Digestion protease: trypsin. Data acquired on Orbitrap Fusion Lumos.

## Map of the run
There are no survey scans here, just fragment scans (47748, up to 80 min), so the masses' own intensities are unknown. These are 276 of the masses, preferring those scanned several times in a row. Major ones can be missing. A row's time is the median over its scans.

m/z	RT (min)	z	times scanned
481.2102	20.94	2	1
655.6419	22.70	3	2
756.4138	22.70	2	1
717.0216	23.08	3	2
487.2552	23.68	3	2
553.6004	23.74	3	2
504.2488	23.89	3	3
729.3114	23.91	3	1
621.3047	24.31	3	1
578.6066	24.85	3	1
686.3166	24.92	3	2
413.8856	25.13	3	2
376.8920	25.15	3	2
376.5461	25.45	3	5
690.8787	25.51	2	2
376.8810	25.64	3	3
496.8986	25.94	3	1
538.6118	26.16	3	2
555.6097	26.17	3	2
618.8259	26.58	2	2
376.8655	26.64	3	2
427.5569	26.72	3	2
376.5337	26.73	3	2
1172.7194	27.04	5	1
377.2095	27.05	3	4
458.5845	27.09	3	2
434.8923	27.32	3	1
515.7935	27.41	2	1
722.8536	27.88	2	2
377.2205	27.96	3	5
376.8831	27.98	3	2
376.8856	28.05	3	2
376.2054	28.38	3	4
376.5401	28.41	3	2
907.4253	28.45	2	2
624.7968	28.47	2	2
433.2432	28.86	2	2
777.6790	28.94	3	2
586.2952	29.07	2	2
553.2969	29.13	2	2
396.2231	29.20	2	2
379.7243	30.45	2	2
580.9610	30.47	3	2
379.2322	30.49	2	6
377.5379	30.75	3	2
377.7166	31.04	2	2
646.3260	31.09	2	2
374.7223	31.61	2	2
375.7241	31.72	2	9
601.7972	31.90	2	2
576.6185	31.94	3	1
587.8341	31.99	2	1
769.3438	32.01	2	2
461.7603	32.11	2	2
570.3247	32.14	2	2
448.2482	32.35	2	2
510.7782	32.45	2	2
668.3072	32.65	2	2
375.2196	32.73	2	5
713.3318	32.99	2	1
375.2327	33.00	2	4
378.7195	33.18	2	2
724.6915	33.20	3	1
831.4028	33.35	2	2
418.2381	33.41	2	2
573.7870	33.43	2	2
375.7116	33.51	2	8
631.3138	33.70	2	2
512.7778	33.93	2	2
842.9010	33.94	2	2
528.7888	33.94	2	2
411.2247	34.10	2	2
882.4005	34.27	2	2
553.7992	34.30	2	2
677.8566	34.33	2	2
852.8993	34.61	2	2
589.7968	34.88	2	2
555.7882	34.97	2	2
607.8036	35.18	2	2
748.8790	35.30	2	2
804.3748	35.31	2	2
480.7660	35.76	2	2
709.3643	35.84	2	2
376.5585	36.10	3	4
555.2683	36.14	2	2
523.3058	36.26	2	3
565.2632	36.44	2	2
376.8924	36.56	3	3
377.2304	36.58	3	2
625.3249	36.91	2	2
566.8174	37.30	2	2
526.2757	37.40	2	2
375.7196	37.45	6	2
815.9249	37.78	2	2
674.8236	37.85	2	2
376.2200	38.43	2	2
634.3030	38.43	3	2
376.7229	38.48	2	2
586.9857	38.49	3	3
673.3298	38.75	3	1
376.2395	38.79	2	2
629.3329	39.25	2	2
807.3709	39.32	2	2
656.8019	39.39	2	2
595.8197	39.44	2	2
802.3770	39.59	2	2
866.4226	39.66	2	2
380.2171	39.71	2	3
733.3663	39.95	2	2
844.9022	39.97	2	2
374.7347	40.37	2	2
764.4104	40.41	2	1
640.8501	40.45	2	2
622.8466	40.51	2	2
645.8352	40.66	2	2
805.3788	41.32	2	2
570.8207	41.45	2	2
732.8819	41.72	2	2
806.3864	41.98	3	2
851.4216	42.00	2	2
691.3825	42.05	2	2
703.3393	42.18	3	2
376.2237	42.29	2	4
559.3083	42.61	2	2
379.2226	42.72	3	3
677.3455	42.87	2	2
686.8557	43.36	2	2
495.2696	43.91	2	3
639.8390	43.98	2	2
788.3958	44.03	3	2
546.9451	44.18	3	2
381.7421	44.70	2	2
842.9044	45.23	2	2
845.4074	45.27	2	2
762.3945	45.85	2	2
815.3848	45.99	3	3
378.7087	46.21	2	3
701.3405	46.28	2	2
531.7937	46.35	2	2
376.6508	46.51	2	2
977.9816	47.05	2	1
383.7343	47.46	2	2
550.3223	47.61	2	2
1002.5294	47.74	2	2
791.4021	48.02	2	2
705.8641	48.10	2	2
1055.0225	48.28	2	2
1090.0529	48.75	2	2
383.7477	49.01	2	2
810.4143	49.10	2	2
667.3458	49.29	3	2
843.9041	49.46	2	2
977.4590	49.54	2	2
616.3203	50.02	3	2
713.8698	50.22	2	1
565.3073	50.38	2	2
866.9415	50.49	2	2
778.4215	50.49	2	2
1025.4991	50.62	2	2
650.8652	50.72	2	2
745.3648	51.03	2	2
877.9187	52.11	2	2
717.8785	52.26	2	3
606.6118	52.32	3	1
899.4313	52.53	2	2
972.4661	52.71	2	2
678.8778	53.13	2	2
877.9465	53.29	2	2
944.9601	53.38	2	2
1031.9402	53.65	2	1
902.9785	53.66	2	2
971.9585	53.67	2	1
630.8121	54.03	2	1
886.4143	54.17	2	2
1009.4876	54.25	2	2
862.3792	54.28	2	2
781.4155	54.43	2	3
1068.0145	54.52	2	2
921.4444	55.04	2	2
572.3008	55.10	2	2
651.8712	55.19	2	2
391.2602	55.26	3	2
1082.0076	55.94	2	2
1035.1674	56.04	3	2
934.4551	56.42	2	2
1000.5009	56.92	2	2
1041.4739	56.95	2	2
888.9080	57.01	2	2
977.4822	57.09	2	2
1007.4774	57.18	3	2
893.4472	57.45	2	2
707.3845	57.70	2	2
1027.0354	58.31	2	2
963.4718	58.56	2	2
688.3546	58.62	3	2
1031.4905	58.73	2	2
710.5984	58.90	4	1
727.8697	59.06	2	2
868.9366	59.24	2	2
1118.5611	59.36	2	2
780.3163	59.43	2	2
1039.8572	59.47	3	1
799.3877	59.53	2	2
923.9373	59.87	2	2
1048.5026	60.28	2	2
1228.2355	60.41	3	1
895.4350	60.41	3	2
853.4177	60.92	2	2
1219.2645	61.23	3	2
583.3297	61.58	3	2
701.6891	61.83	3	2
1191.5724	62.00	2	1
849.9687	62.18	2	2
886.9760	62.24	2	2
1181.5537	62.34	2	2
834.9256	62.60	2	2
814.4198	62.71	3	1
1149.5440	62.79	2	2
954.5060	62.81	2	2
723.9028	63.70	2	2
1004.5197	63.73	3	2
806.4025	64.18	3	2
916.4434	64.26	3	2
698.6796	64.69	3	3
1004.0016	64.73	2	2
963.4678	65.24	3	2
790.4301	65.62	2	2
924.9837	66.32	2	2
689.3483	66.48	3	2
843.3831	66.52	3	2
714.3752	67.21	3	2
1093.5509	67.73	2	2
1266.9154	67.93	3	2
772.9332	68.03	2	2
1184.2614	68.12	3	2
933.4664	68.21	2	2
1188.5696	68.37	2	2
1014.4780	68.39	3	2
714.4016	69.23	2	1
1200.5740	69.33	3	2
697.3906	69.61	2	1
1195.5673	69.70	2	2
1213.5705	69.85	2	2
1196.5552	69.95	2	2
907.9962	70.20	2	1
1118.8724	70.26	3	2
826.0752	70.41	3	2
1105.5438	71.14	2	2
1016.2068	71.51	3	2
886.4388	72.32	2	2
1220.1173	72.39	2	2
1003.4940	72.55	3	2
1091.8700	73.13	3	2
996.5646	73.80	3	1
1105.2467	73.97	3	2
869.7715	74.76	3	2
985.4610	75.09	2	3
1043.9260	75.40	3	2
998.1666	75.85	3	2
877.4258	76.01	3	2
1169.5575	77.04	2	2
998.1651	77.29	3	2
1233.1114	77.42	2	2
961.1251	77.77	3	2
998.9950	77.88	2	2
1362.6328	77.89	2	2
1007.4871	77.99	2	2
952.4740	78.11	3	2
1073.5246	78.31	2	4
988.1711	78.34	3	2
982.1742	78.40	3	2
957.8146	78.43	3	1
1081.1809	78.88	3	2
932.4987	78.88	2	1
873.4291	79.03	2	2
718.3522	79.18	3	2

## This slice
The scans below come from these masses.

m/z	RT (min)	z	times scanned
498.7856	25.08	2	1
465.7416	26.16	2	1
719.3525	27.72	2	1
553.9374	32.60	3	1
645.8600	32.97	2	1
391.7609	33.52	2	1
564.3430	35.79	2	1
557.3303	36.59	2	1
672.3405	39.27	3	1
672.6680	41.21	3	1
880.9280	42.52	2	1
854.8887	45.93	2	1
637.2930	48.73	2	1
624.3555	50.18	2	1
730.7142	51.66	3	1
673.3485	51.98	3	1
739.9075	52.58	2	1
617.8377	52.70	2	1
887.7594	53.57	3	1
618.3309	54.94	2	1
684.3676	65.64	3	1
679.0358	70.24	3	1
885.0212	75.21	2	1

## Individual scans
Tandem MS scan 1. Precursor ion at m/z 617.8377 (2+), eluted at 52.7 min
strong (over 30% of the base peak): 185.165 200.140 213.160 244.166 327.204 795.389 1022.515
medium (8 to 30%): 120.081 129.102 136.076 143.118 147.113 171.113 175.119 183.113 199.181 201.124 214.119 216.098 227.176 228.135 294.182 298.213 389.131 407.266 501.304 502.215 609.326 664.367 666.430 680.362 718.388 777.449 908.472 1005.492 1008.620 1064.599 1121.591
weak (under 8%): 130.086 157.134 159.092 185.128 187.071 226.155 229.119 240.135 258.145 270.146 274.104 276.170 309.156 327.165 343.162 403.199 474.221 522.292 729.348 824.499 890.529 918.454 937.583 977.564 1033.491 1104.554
What each peak is: imm(F) 120.081, y1-H2O 129.102, y1-NH3 130.086, y1 147.113, a2 185.165, int. DA 187.071, int. NI-CO 200.140, int. ID-CO 201.124, b2 213.160, int. VN 214.119, int. NI 228.135, int. ID 229.119, int. DAS 274.104, y2-H2O 276.170, y2 294.182, b3 327.204, int. NID 343.162, int. DASD 389.131, y3 407.266, y4 522.292, y5 609.326, y6 680.362, y7 795.389, y8 908.472, y9-NH3 1005.492, y9 1022.515, y10-NH3 1104.554, y10 1121.591
ID: LVNIDASDIFK (0.99)
Probable co-eluting peptide: GLSSLLYGSIPK (2+, m/z 617.86): b2 171.113, y2 244.166, b3 258.145, y5 501.304, y6 664.367, y7 777.449, y9 977.564, y10 1064.599

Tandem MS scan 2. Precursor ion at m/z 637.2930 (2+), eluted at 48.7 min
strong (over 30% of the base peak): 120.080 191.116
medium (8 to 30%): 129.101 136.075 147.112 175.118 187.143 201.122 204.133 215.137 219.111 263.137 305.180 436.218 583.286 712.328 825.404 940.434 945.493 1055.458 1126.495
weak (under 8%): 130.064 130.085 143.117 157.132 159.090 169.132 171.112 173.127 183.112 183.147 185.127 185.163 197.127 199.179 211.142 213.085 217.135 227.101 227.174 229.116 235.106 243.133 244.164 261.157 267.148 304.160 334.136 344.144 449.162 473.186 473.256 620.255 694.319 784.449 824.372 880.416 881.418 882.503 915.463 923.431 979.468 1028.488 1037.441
What each peak is: imm(F) 120.080, y1-H2O 129.101, y1-NH3 130.085, y1 147.112, a2 191.116, int. DI-CO 201.122, y2 204.133, int. IE-CO 215.137, b2 219.111, int. DI 229.116, int. IE 243.133, y3 305.180, b3 334.136, int. DDI 344.144, y4 436.218, b4 449.162, int. DDIE 473.186, y5 583.286, y6-H2O 694.319, y6 712.328, y7 825.404, y8 940.434, y9-H2O 1037.441, y9 1055.458, y10 1126.495
ID: FADDIEFMTGK (0.99)

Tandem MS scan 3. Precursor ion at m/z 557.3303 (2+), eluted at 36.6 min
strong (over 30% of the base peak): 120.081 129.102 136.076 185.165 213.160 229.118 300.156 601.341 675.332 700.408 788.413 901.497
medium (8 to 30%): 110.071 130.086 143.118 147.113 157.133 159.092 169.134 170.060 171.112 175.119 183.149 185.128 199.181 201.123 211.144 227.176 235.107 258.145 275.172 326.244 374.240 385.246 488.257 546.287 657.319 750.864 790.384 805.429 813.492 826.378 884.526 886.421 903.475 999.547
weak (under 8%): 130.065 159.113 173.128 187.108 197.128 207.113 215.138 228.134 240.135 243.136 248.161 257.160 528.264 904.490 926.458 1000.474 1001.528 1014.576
What each peak is: y1-H2O 129.102, y1-NH3 130.086, y1 147.113, a2 185.165, int. II-CO 199.181, b2 213.160, int. LE-CO 215.138, int. II 227.176, int. VQ 228.134, int. LE 243.136, y2-H2O 257.160, y2-NH3 258.145, y2 275.172, int. LEG 300.156, b3 326.244, y3 374.240, y5 546.287, y6-H2O 657.319, y6 675.332, y7 788.413, y8 901.497, y9 1014.576
ID: VIILEGDVQK (0.99)

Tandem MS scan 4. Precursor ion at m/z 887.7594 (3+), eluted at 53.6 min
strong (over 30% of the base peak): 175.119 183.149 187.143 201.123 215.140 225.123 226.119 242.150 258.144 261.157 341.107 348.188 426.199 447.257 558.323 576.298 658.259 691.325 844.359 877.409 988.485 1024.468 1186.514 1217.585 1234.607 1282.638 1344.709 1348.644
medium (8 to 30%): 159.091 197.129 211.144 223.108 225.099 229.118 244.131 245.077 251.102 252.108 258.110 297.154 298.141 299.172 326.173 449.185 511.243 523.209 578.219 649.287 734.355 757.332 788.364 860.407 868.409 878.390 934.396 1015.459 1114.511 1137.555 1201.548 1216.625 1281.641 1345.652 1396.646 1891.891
What each peak is: nothing assigned
ID: unidentified

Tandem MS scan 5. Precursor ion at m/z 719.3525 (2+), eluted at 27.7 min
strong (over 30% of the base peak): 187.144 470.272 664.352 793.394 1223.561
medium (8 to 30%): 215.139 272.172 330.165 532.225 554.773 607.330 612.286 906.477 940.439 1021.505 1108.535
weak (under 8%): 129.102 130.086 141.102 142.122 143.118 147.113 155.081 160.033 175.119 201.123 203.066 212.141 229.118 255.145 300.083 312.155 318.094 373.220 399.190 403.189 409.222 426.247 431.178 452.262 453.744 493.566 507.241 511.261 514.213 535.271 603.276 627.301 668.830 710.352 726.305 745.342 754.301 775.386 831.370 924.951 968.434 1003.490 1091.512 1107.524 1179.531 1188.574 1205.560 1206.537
What each peak is: y1 175.119, a2 187.144, int. ID-CO 201.123, int. DS 203.066, b2 215.139, int. ID 229.118, y2-NH3 255.145, y2 272.172, int. DSD-H2O 300.083, b3-H2O 312.155, int. DSD 318.094, b3 330.165, y3 373.220, b4-H2O 399.190, int. IDSD 431.178, y4-H2O 452.262, y8++ 453.744, y4 470.272, y9++ 511.261, b5-H2O 514.213, b5 532.225, y10++ 554.773, y11-H2O++ 603.276, y5 607.330, y11++ 612.286, b6-H2O 627.301, y6 664.352, y12++ 668.830, p-H2O++ 710.352, y7-H2O 775.386, y7 793.394, b8 831.370, y8 906.477, a9 940.439, b9 968.434, y9-H2O 1003.490, y9 1021.505, y10-NH3 1091.512, y10 1108.535, y11-H2O 1205.560, y11-NH3 1206.537, y11 1223.561
ID: TIDSDLEGHPTPR (0.99)

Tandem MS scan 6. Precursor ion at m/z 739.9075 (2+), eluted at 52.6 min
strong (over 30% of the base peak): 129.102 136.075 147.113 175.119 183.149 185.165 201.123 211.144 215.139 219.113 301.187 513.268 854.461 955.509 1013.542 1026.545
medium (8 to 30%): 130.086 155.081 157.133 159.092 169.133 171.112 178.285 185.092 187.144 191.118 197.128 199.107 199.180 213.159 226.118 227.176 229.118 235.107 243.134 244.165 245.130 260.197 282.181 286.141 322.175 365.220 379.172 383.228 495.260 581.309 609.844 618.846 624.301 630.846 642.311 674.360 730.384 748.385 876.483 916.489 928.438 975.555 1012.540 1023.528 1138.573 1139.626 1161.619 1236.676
What each peak is: y1-H2O 129.102, y1-NH3 130.086, y1 147.113, a2 215.139, b2 243.134, y2 244.165, int. PLA 282.181, y3 301.187, b3-H2O 322.175, int. PLAT 383.228, y5-H2O 495.260, y5 513.268, y12-H2O++ 609.844, y12++ 618.846, y6-H2O 624.301, y6 642.311, y8 854.461, y9 955.509, y10 1026.545, y11 1139.626, y12 1236.676
ID: ELPLATIVEPDGPK (0.99)

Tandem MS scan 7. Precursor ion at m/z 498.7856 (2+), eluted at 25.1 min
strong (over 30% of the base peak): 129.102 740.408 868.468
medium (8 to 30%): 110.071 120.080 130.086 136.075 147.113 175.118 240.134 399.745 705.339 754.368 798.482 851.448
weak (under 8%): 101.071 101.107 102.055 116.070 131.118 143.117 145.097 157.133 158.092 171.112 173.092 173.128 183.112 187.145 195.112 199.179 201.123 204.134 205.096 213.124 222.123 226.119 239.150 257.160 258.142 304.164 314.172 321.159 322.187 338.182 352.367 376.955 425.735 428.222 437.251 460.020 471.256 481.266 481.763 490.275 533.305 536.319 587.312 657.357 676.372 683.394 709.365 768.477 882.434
What each peak is: imm(Q) 101.071, a1 101.107, imm(F) 120.080, imm(Y) 136.075, y1-NH3 158.092, y1 175.118, int. GF 205.096, b4-H2O++ 222.123, b2-H2O 239.150, b2-NH3 240.134, b2 257.160, int. GFV 304.164, y2-NH3 321.159, y2 338.182, y3 437.251, p-NH3++ 490.275, y4 536.319, y6 740.408, y7-NH3 851.448, y7 868.468
ID: KQGFVVYR (0.99)

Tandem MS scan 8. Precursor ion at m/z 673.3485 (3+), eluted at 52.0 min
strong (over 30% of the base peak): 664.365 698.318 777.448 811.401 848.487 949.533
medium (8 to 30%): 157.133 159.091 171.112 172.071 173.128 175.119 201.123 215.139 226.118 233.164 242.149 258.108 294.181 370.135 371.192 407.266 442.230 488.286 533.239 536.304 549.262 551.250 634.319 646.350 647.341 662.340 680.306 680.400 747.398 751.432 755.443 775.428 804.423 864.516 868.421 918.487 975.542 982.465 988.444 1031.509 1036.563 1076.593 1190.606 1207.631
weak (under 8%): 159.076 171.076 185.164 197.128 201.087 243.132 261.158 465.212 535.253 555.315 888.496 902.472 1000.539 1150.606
What each peak is: int. IG 171.112, int. GN 172.071, int. EL-CO 215.139, int. FI-CO 233.164, int. IQ 242.149, int. EL 243.132, int. QE 258.108, int. FI 261.158, y2 294.181, int. IQE 371.192, y3 407.266, int. AIQE 442.230, b5-H2O 533.239, b10++ 535.253, y4 536.304, b5 551.250, b6-CH4SO 634.319, y5-H2O 646.350, y5-NH3 647.341, y5 664.365, b6-H2O 680.306, b6 698.318, b7-CH4SO 747.398, y6 777.448, b8-CH4SO 804.423, b7 811.401, y7 848.487, b8 868.421, y8 949.533, b9 982.465, y9 1036.563, y10 1150.606, y11-NH3 1190.606, y11 1207.631
ID: KM(ox)SSTFIGNSTAIQELFK (0.99)

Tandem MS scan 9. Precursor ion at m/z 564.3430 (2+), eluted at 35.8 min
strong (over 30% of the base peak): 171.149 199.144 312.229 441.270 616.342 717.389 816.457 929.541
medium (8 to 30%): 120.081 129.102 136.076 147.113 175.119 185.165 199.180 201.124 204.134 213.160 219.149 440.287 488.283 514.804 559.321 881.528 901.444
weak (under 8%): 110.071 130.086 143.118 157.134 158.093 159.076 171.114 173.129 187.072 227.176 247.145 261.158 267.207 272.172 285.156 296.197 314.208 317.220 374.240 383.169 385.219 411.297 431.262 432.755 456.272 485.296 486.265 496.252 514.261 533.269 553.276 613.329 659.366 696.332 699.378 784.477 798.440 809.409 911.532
What each peak is: y1-H2O 129.102, y1-NH3 130.086, int. GL-CO 143.118, y1 147.113, int. TG 159.076, int. GL 171.114, a2 171.149, int. VT-CO 173.129, int. VL-CO 185.165, b2 199.144, int. VT 201.124, y2 204.134, int. VL 213.160, int. GGGL 285.156, int. LVT-H2O 296.197, b3 312.229, int. LVT 314.208, y3 317.220, y4 374.240, b4 411.297, y5 431.262, y11-H2O++ 456.272, y6 488.283, y12++ 514.804, y7 559.321, y8 616.342, y9-H2O 699.378, y9 717.389, y10-H2O 798.440, y10 816.457, y11-H2O 911.532, y11 929.541
ID: VVLVTGAGGGLGK (0.99)

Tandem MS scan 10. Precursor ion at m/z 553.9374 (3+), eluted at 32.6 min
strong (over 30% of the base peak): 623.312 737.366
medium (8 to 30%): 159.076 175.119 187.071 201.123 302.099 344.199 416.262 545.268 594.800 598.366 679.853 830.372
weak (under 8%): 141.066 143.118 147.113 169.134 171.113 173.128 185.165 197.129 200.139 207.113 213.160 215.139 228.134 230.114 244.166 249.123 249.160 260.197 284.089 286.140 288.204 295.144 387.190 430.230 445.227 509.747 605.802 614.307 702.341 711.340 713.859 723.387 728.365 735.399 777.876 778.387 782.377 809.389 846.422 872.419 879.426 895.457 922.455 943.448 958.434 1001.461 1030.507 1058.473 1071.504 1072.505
What each peak is: int. IG-CO 143.118, a2 159.076, int. IG 171.113, y1 175.119, b2 187.071, int. GVA 228.134, b3-H2O 284.089, int. DIG 286.140, y2 288.204, b3 302.099, y6++ 344.199, int. VAES 387.190, y4 416.262, y8++ 445.227, y9++ 509.747, y10++ 545.268, y11++ 594.800, y12-H2O++ 614.307, y12++ 623.312, y13++ 679.853, y14-H2O++ 728.365, y14++ 737.366, y8-NH3 872.419, y9-NH3 1001.461, y10-NH3 1072.505
ID: DADIGVAESN(deam)RDAGIR (0.98)

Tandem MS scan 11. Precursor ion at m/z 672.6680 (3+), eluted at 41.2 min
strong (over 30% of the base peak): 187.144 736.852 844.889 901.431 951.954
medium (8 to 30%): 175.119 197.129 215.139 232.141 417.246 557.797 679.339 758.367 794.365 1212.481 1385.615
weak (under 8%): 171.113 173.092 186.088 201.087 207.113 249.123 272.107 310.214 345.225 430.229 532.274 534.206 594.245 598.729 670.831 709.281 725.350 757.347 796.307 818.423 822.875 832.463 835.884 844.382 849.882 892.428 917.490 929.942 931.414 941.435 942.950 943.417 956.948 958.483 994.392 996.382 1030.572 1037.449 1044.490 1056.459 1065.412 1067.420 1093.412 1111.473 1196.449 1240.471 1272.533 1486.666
What each peak is: y1 175.119, a2 187.144, b2-H2O 197.129, b2 215.139, b3-H2O 310.214, y3 417.246, y4 532.274, y9++ 557.797, y11-NH3++ 670.831, y11++ 679.339, y12++ 736.852, y6 758.367, y13++ 794.365, y14-H2O++ 835.884, y14++ 844.889, y15-H2O++ 892.428, y15++ 901.431, y16-H2O++ 942.950, y16++ 951.954, y8 958.483
ID: ITITN(deam)DQN(deam)RLSPEDIER (0.95)

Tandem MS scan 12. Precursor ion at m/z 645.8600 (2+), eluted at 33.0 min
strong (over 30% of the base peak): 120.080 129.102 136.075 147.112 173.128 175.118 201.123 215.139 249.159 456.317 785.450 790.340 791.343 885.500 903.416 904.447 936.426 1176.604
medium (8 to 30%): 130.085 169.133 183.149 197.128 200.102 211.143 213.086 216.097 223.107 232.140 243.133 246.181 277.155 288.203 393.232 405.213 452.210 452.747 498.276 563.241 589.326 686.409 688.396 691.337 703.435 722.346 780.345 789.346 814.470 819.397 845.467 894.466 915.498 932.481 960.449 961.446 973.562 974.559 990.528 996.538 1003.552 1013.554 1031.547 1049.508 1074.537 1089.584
What each peak is: y1-H2O 129.102, y1-NH3 130.085, imm(Y) 136.075, y1 147.112, y2 246.181, a2 249.159, b2 277.155, b3 405.213, y4 456.317, y9-H2O++ 498.276, y6 686.409, y7 814.470, y8 885.500, y9-NH3 996.538, y9 1013.554
ID: YLQAQTEPIVK picked at isotope +1 (0.99)

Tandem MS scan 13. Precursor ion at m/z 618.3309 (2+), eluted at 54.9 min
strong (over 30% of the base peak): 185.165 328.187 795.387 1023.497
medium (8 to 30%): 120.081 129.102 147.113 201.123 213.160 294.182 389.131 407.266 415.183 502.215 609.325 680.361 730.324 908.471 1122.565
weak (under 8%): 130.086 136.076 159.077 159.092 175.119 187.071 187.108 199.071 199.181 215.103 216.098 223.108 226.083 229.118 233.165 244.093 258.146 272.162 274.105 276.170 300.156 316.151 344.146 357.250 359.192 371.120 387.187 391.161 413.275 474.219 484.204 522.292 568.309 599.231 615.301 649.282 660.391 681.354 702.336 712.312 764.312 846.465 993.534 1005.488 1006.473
Relative to scan 1, this peptide measures about 0.99 Da heavier. Recurring here: scan 1's y1, y2, y3, y4, y5, y6, y7 and y8. Moved by the same mass: that scan's b3 to 328.187, y9 to 1023.497, y10 to 1122.565.
What each peak is: imm(F) 120.081, y1-H2O 129.102, y1-NH3 130.086, y1 147.113, int. AS 159.077, a2 185.165, int. DA 187.071, int. VN(deam)-CO 187.108, int. N(deam)I-CO 201.123, b2 213.160, int. VN(deam) 215.103, int. N(deam)I 229.118, int. DAS 274.105, y2-H2O 276.170, y2 294.182, int. IDA 300.156, int. SDI 316.151, b3 328.187, int. N(deam)ID 344.146, int. IDAS 387.187, int. DASD 389.131, y3 407.266, int. N(deam)IDA 415.183, y4 522.292, y5 609.325, y6 680.361, y7 795.387, y8 908.471, y9-H2O 1005.488, y9-NH3 1006.473, y9 1023.497, y10 1122.565
ID: LVN(deam)IDASDIFK (0.99)

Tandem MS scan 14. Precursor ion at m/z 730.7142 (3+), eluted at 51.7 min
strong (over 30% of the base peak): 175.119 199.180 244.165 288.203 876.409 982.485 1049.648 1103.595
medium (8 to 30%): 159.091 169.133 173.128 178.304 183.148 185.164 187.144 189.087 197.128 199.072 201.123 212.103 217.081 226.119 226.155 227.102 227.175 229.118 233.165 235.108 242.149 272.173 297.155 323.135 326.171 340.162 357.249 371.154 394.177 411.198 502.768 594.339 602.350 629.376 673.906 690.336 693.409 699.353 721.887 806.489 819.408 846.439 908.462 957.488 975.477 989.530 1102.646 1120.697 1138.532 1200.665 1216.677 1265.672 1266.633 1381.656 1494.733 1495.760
What each peak is: y1 175.119, a2 199.180, b2 227.175, y2 288.203, int. PEV 326.171, int. SGPE 371.154, y6 690.336, y8 876.409, y9 975.477, y18++ 982.485, y10 1138.532, y11 1266.633, y12 1381.656, y13 1494.733
ID: IISGPEVLN(deam)KYVGESEAN(deam)IR (0.98)

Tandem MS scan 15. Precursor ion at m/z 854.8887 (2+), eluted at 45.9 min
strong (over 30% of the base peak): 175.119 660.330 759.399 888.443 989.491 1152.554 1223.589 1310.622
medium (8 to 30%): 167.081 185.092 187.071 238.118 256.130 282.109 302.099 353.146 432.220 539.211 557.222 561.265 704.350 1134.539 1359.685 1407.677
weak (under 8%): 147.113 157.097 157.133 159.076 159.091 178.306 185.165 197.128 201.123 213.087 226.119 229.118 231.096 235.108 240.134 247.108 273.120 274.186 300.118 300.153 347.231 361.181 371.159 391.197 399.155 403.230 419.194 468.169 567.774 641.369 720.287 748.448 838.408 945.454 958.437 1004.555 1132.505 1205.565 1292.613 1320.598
What each peak is: int. PS-CO 157.097, a2 159.076, int. PS-H2O 167.081, y1 175.119, int. PS 185.092, b2 187.071, int. EV-CO 201.123, int. DP 213.087, int. EV 229.118, int. TE 231.096, int. AY 235.108, int. PSA-H2O 238.118, int. PSA 256.130, y2-NH3 273.120, int. DPS-H2O 282.109, int. DPS 300.118, int. VEA 300.153, b3 302.099, y3 361.181, a4 371.159, b4 399.155, int. PSAY 419.194, y4 432.220, b5-H2O 468.169, b6-H2O 539.211, b6 557.222, y5 561.265, y10-H2O++ 567.774, y6 660.330, b7 720.287, y7 759.399, y8 888.443, y9 989.491, y10-H2O 1134.539, y10 1152.554, y11 1223.589, y12-H2O 1292.613, y12 1310.622, y13 1407.677
ID: ADDPSAYTEVVEAAN(deam)R (0.99)

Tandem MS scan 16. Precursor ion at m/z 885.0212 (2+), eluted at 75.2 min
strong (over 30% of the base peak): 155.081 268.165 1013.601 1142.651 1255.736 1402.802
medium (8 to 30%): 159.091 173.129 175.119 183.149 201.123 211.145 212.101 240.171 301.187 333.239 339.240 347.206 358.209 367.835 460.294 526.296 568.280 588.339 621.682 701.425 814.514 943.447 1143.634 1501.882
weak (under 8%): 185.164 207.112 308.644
What each peak is: b2 155.081, y1 175.119, int. PL-CO 183.149, int. PL 211.145, a3 240.171, b3 268.165, y3 347.206, y6 701.425, y7 814.514, y9 1013.601, y10 1142.651, y11 1255.736, y12 1402.802, y13 1501.882
ID: GPLVFLEQALIQLATR (0.99)

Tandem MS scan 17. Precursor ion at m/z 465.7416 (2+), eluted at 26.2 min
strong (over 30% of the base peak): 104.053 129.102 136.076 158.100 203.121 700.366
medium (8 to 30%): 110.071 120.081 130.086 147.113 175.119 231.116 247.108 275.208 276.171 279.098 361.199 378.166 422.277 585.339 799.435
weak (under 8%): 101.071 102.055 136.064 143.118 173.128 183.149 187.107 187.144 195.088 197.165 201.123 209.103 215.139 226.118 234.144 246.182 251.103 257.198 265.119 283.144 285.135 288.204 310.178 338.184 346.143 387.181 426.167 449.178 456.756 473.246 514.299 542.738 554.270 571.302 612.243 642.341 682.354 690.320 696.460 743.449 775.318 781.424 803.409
What each peak is: imm(M) 104.053, imm(F) 120.081, y1-H2O 129.102, y1-NH3 130.086, imm(Y) 136.076, y1 147.113, a2 203.121, b2 231.116, int. DY-CO 251.103, y2-H2O 257.198, y2 275.208, int. FK 276.171, int. DY 279.098, b3 346.143, int. VDY 378.166, y3 422.277, int. DYF 426.167, y4 585.339, y5-H2O 682.354, y5 700.366, y6-H2O 781.424, y6 799.435
ID: MVDYFKK (0.99)

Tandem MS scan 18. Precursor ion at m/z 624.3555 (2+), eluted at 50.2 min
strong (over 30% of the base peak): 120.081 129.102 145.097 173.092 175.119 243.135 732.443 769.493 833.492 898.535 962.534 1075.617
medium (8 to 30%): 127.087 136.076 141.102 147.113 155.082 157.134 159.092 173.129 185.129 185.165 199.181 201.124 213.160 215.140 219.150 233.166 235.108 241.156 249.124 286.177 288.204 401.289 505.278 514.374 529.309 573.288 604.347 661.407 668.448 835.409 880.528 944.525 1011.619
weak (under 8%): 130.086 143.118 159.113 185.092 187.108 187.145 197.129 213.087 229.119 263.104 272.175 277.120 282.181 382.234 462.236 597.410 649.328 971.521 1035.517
What each peak is: a2 145.097, b2-H2O 155.082, int. AI-CO 157.134, b2 173.092, y1 175.119, int. AI 185.129, int. IE-CO 215.140, int. IE 243.135, b3 286.177, y2 288.204, y3 401.289, y4 514.374, y9-H2O++ 529.309, y5-CH4SO 597.410, y5 661.407, y6-CH4SO 668.448, y6 732.443, y7-CH4SO 769.493, y7 833.492, y8-CH4SO 898.535, y8-H2O 944.525, y8 962.534, y9-CH4SO 1011.619, y9 1075.617
ID: TAIETAM(ox)LLLR (0.98)

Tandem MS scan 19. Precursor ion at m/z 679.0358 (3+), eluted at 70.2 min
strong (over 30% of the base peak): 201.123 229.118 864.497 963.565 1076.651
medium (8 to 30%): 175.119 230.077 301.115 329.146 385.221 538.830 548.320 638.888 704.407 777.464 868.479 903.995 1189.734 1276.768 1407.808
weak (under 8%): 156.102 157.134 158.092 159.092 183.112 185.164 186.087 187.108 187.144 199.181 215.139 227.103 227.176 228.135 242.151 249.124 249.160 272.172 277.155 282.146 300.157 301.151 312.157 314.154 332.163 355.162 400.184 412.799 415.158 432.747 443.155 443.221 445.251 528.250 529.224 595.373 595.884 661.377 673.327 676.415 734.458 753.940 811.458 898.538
What each peak is: y1-NH3 158.092, y1 175.119, int. AN 186.087, int. VS 187.108, int. LL-CO 199.181, a2 201.123, int. LL 227.176, b2 229.118, int. ND 230.077, int. YI-CO 249.160, int. YI 277.155, b3-H2O 282.146, b3 300.157, int. AND 301.115, int. MSL-H2O 314.154, int. NDV 329.146, int. MSL 332.163, int. ANDV 400.184, y7++ 432.747, int. MSLL 445.251, b5 529.224, y9++ 538.830, y4 548.320, y10++ 595.373, y11++ 638.888, y5 676.415, y12++ 704.407, y13++ 753.940, y6 777.464, y14++ 811.458, y7 864.497, y15++ 868.479, y16++ 903.995, y8 963.565, y9 1076.651, y10 1189.734, y11 1276.768, y12 1407.808
ID: DLANDVMSLLVSTKPYIR (0.99)

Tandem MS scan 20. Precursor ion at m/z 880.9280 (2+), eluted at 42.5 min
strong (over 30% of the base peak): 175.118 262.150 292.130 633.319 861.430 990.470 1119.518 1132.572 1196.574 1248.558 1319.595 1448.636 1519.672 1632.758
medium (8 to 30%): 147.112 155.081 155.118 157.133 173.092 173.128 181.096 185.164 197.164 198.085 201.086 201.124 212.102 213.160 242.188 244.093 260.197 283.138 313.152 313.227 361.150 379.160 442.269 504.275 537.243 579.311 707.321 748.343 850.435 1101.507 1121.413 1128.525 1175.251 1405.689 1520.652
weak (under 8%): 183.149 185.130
What each peak is: int. LA-CO 157.133, int. AE-CO 173.092, y1 175.118, int. LA 185.130, int. AE 201.086, b2 242.188, y2 262.150, b3 313.227, b4 442.269, y4 504.275, y5 633.319, y6 748.343, y7 861.430, y8 990.470, y9-H2O 1101.507, y9 1119.518, y10 1248.558, y11 1319.595, y12 1448.636, y13 1519.672, y14 1632.758
ID: KLAEAEEELDELESR (0.99)

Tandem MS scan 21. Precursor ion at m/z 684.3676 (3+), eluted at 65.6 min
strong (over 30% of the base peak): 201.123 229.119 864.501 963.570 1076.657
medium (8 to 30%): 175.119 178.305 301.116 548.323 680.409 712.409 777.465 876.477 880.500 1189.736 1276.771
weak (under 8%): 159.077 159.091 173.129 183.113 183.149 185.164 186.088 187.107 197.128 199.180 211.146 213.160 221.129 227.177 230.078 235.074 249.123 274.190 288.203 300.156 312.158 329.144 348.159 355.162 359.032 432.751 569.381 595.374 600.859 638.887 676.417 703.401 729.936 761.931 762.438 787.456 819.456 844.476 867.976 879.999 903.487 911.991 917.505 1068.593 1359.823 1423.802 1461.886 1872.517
Relative to scan 19, the neutral mass is about 16.00 Da heavier. Recurring here: that scan's y7, y7++, y8, y9, y10, y10++, y11 and y11++. Moved by the same mass, divided by the ion's charge: scan 19's y12 to 1423.802, y12++ to 712.409, y13++ to 761.931, y14++ to 819.456, y15++ to 876.477.
What each peak is: y1 175.119, int. LV-CO 185.164, int. AN 186.088, int. VS 187.107, int. LL-CO 199.180, a2 201.123, int. LV 213.160, int. LL 227.177, b2 229.119, int. ND 230.078, int. M(ox)S 235.074, y2 288.203, b3 300.156, int. AND 301.116, int. M(ox)SL 348.159, y7++ 432.751, y4 548.323, y10++ 595.374, y11++ 638.887, y5 676.417, y12-CH4SO++ 680.409, y12-H2O++ 703.401, y12++ 712.409, y13-CH4SO++ 729.936, y13++ 761.931, y13++ 13C 762.438, y6 777.465, y14-CH4SO++ 787.456, y14++ 819.456, y15-CH4SO++ 844.476, y7 864.501, y15++ 876.477, y16-CH4SO++ 879.999, y16-CH4SO++ 13C 880.500, y16-NH3++ 903.487, y16++ 911.991, y8 963.570, y9 1076.657, y10 1189.736, y11 1276.771, y12 1423.802
ID: DLANDVM(ox)SLLVSTKPYIR (0.99)

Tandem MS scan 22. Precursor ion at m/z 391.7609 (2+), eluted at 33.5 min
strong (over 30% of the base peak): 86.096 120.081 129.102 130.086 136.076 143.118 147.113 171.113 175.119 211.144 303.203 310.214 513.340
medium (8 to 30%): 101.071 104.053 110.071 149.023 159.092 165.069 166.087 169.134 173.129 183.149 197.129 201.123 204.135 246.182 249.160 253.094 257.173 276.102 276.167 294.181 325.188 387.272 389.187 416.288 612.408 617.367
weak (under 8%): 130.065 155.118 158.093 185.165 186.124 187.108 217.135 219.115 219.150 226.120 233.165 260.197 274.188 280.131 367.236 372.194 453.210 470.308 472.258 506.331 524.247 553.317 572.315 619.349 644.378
What each peak is: imm(L/I) 86.096, y1-H2O 129.102, y1-NH3 130.086, a2 143.118, y1 147.113, int. VP-CO 169.134, b2 171.113, int. PL-CO 183.149, y2-H2O 186.124, y2-NH3 187.108, int. VP 197.129, y2 204.135, int. PL 211.144, y5++ 257.173, y3 303.203, int. VPL 310.214, b4 367.236, y4 416.288, y5 513.340, y6 612.408
ID: AVVPLVGK (0.95)

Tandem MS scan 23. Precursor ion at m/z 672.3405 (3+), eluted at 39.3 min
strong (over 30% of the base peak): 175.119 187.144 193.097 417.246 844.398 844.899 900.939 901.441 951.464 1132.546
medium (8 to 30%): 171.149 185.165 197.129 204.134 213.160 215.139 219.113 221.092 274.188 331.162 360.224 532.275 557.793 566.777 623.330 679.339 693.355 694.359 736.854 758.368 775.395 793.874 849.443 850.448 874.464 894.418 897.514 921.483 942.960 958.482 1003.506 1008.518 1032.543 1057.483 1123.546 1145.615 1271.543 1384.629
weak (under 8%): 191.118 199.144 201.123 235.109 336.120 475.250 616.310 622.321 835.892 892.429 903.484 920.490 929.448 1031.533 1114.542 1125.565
Relative to scan 11, this peptide measures about 0.98 Da lighter. The peaks in common include scan 11's y1, y3, y4, y6, y8, y9++, y11++ and y12++. Shifted by that mass, divided by the ion's charge: that scan's y13++ to 793.874, y14++ to 844.398, y15++ to 900.939, y16++ to 951.464.
What each peak is: y1 175.119, a2 187.144, b2-H2O 197.129, int. LS 201.123, b2 215.139, y5++ 331.162, y3 417.246, y4 532.275, y9++ 557.793, y11++ 679.339, y12++ 736.854, y6 758.368, y13++ 793.874, y14-NH3++ 835.892, y14++ 844.398, y14++ 13C 844.899, y15-NH3++ 892.429, y15++ 900.939, y15++ 13C 901.441, y16++ 951.464, y8 958.482
ID: ITITNDQN(deam)RLSPEDIER (0.95)

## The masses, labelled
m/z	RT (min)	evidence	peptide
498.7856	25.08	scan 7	KQGFVVYR
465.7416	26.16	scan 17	MVDYFKK
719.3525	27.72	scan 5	TIDSDLEGHPTPR
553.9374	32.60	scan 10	DADIGVAESN(deam)RDAGIR
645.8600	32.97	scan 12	YLQAQTEPIVK picked at isotope +1
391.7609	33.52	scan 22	AVVPLVGK
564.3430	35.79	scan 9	VVLVTGAGGGLGK
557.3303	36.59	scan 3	VIILEGDVQK
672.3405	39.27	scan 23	ITITNDQN(deam)RLSPEDIER
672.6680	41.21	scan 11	ITITN(deam)DQN(deam)RLSPEDIER
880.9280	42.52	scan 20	KLAEAEEELDELESR
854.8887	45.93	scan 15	ADDPSAYTEVVEAAN(deam)R
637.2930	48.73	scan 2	FADDIEFMTGK
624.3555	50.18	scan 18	TAIETAM(ox)LLLR
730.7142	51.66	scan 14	IISGPEVLN(deam)KYVGESEAN(deam)IR
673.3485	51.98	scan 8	KM(ox)SSTFIGNSTAIQELFK
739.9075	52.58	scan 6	ELPLATIVEPDGPK
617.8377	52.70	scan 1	LVNIDASDIFK
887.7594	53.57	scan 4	not assigned
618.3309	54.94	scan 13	LVN(deam)IDASDIFK
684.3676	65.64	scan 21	DLANDVM(ox)SLLVSTKPYIR
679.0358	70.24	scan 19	DLANDVMSLLVSTKPYIR
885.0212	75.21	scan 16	GPLVFLEQALIQLATR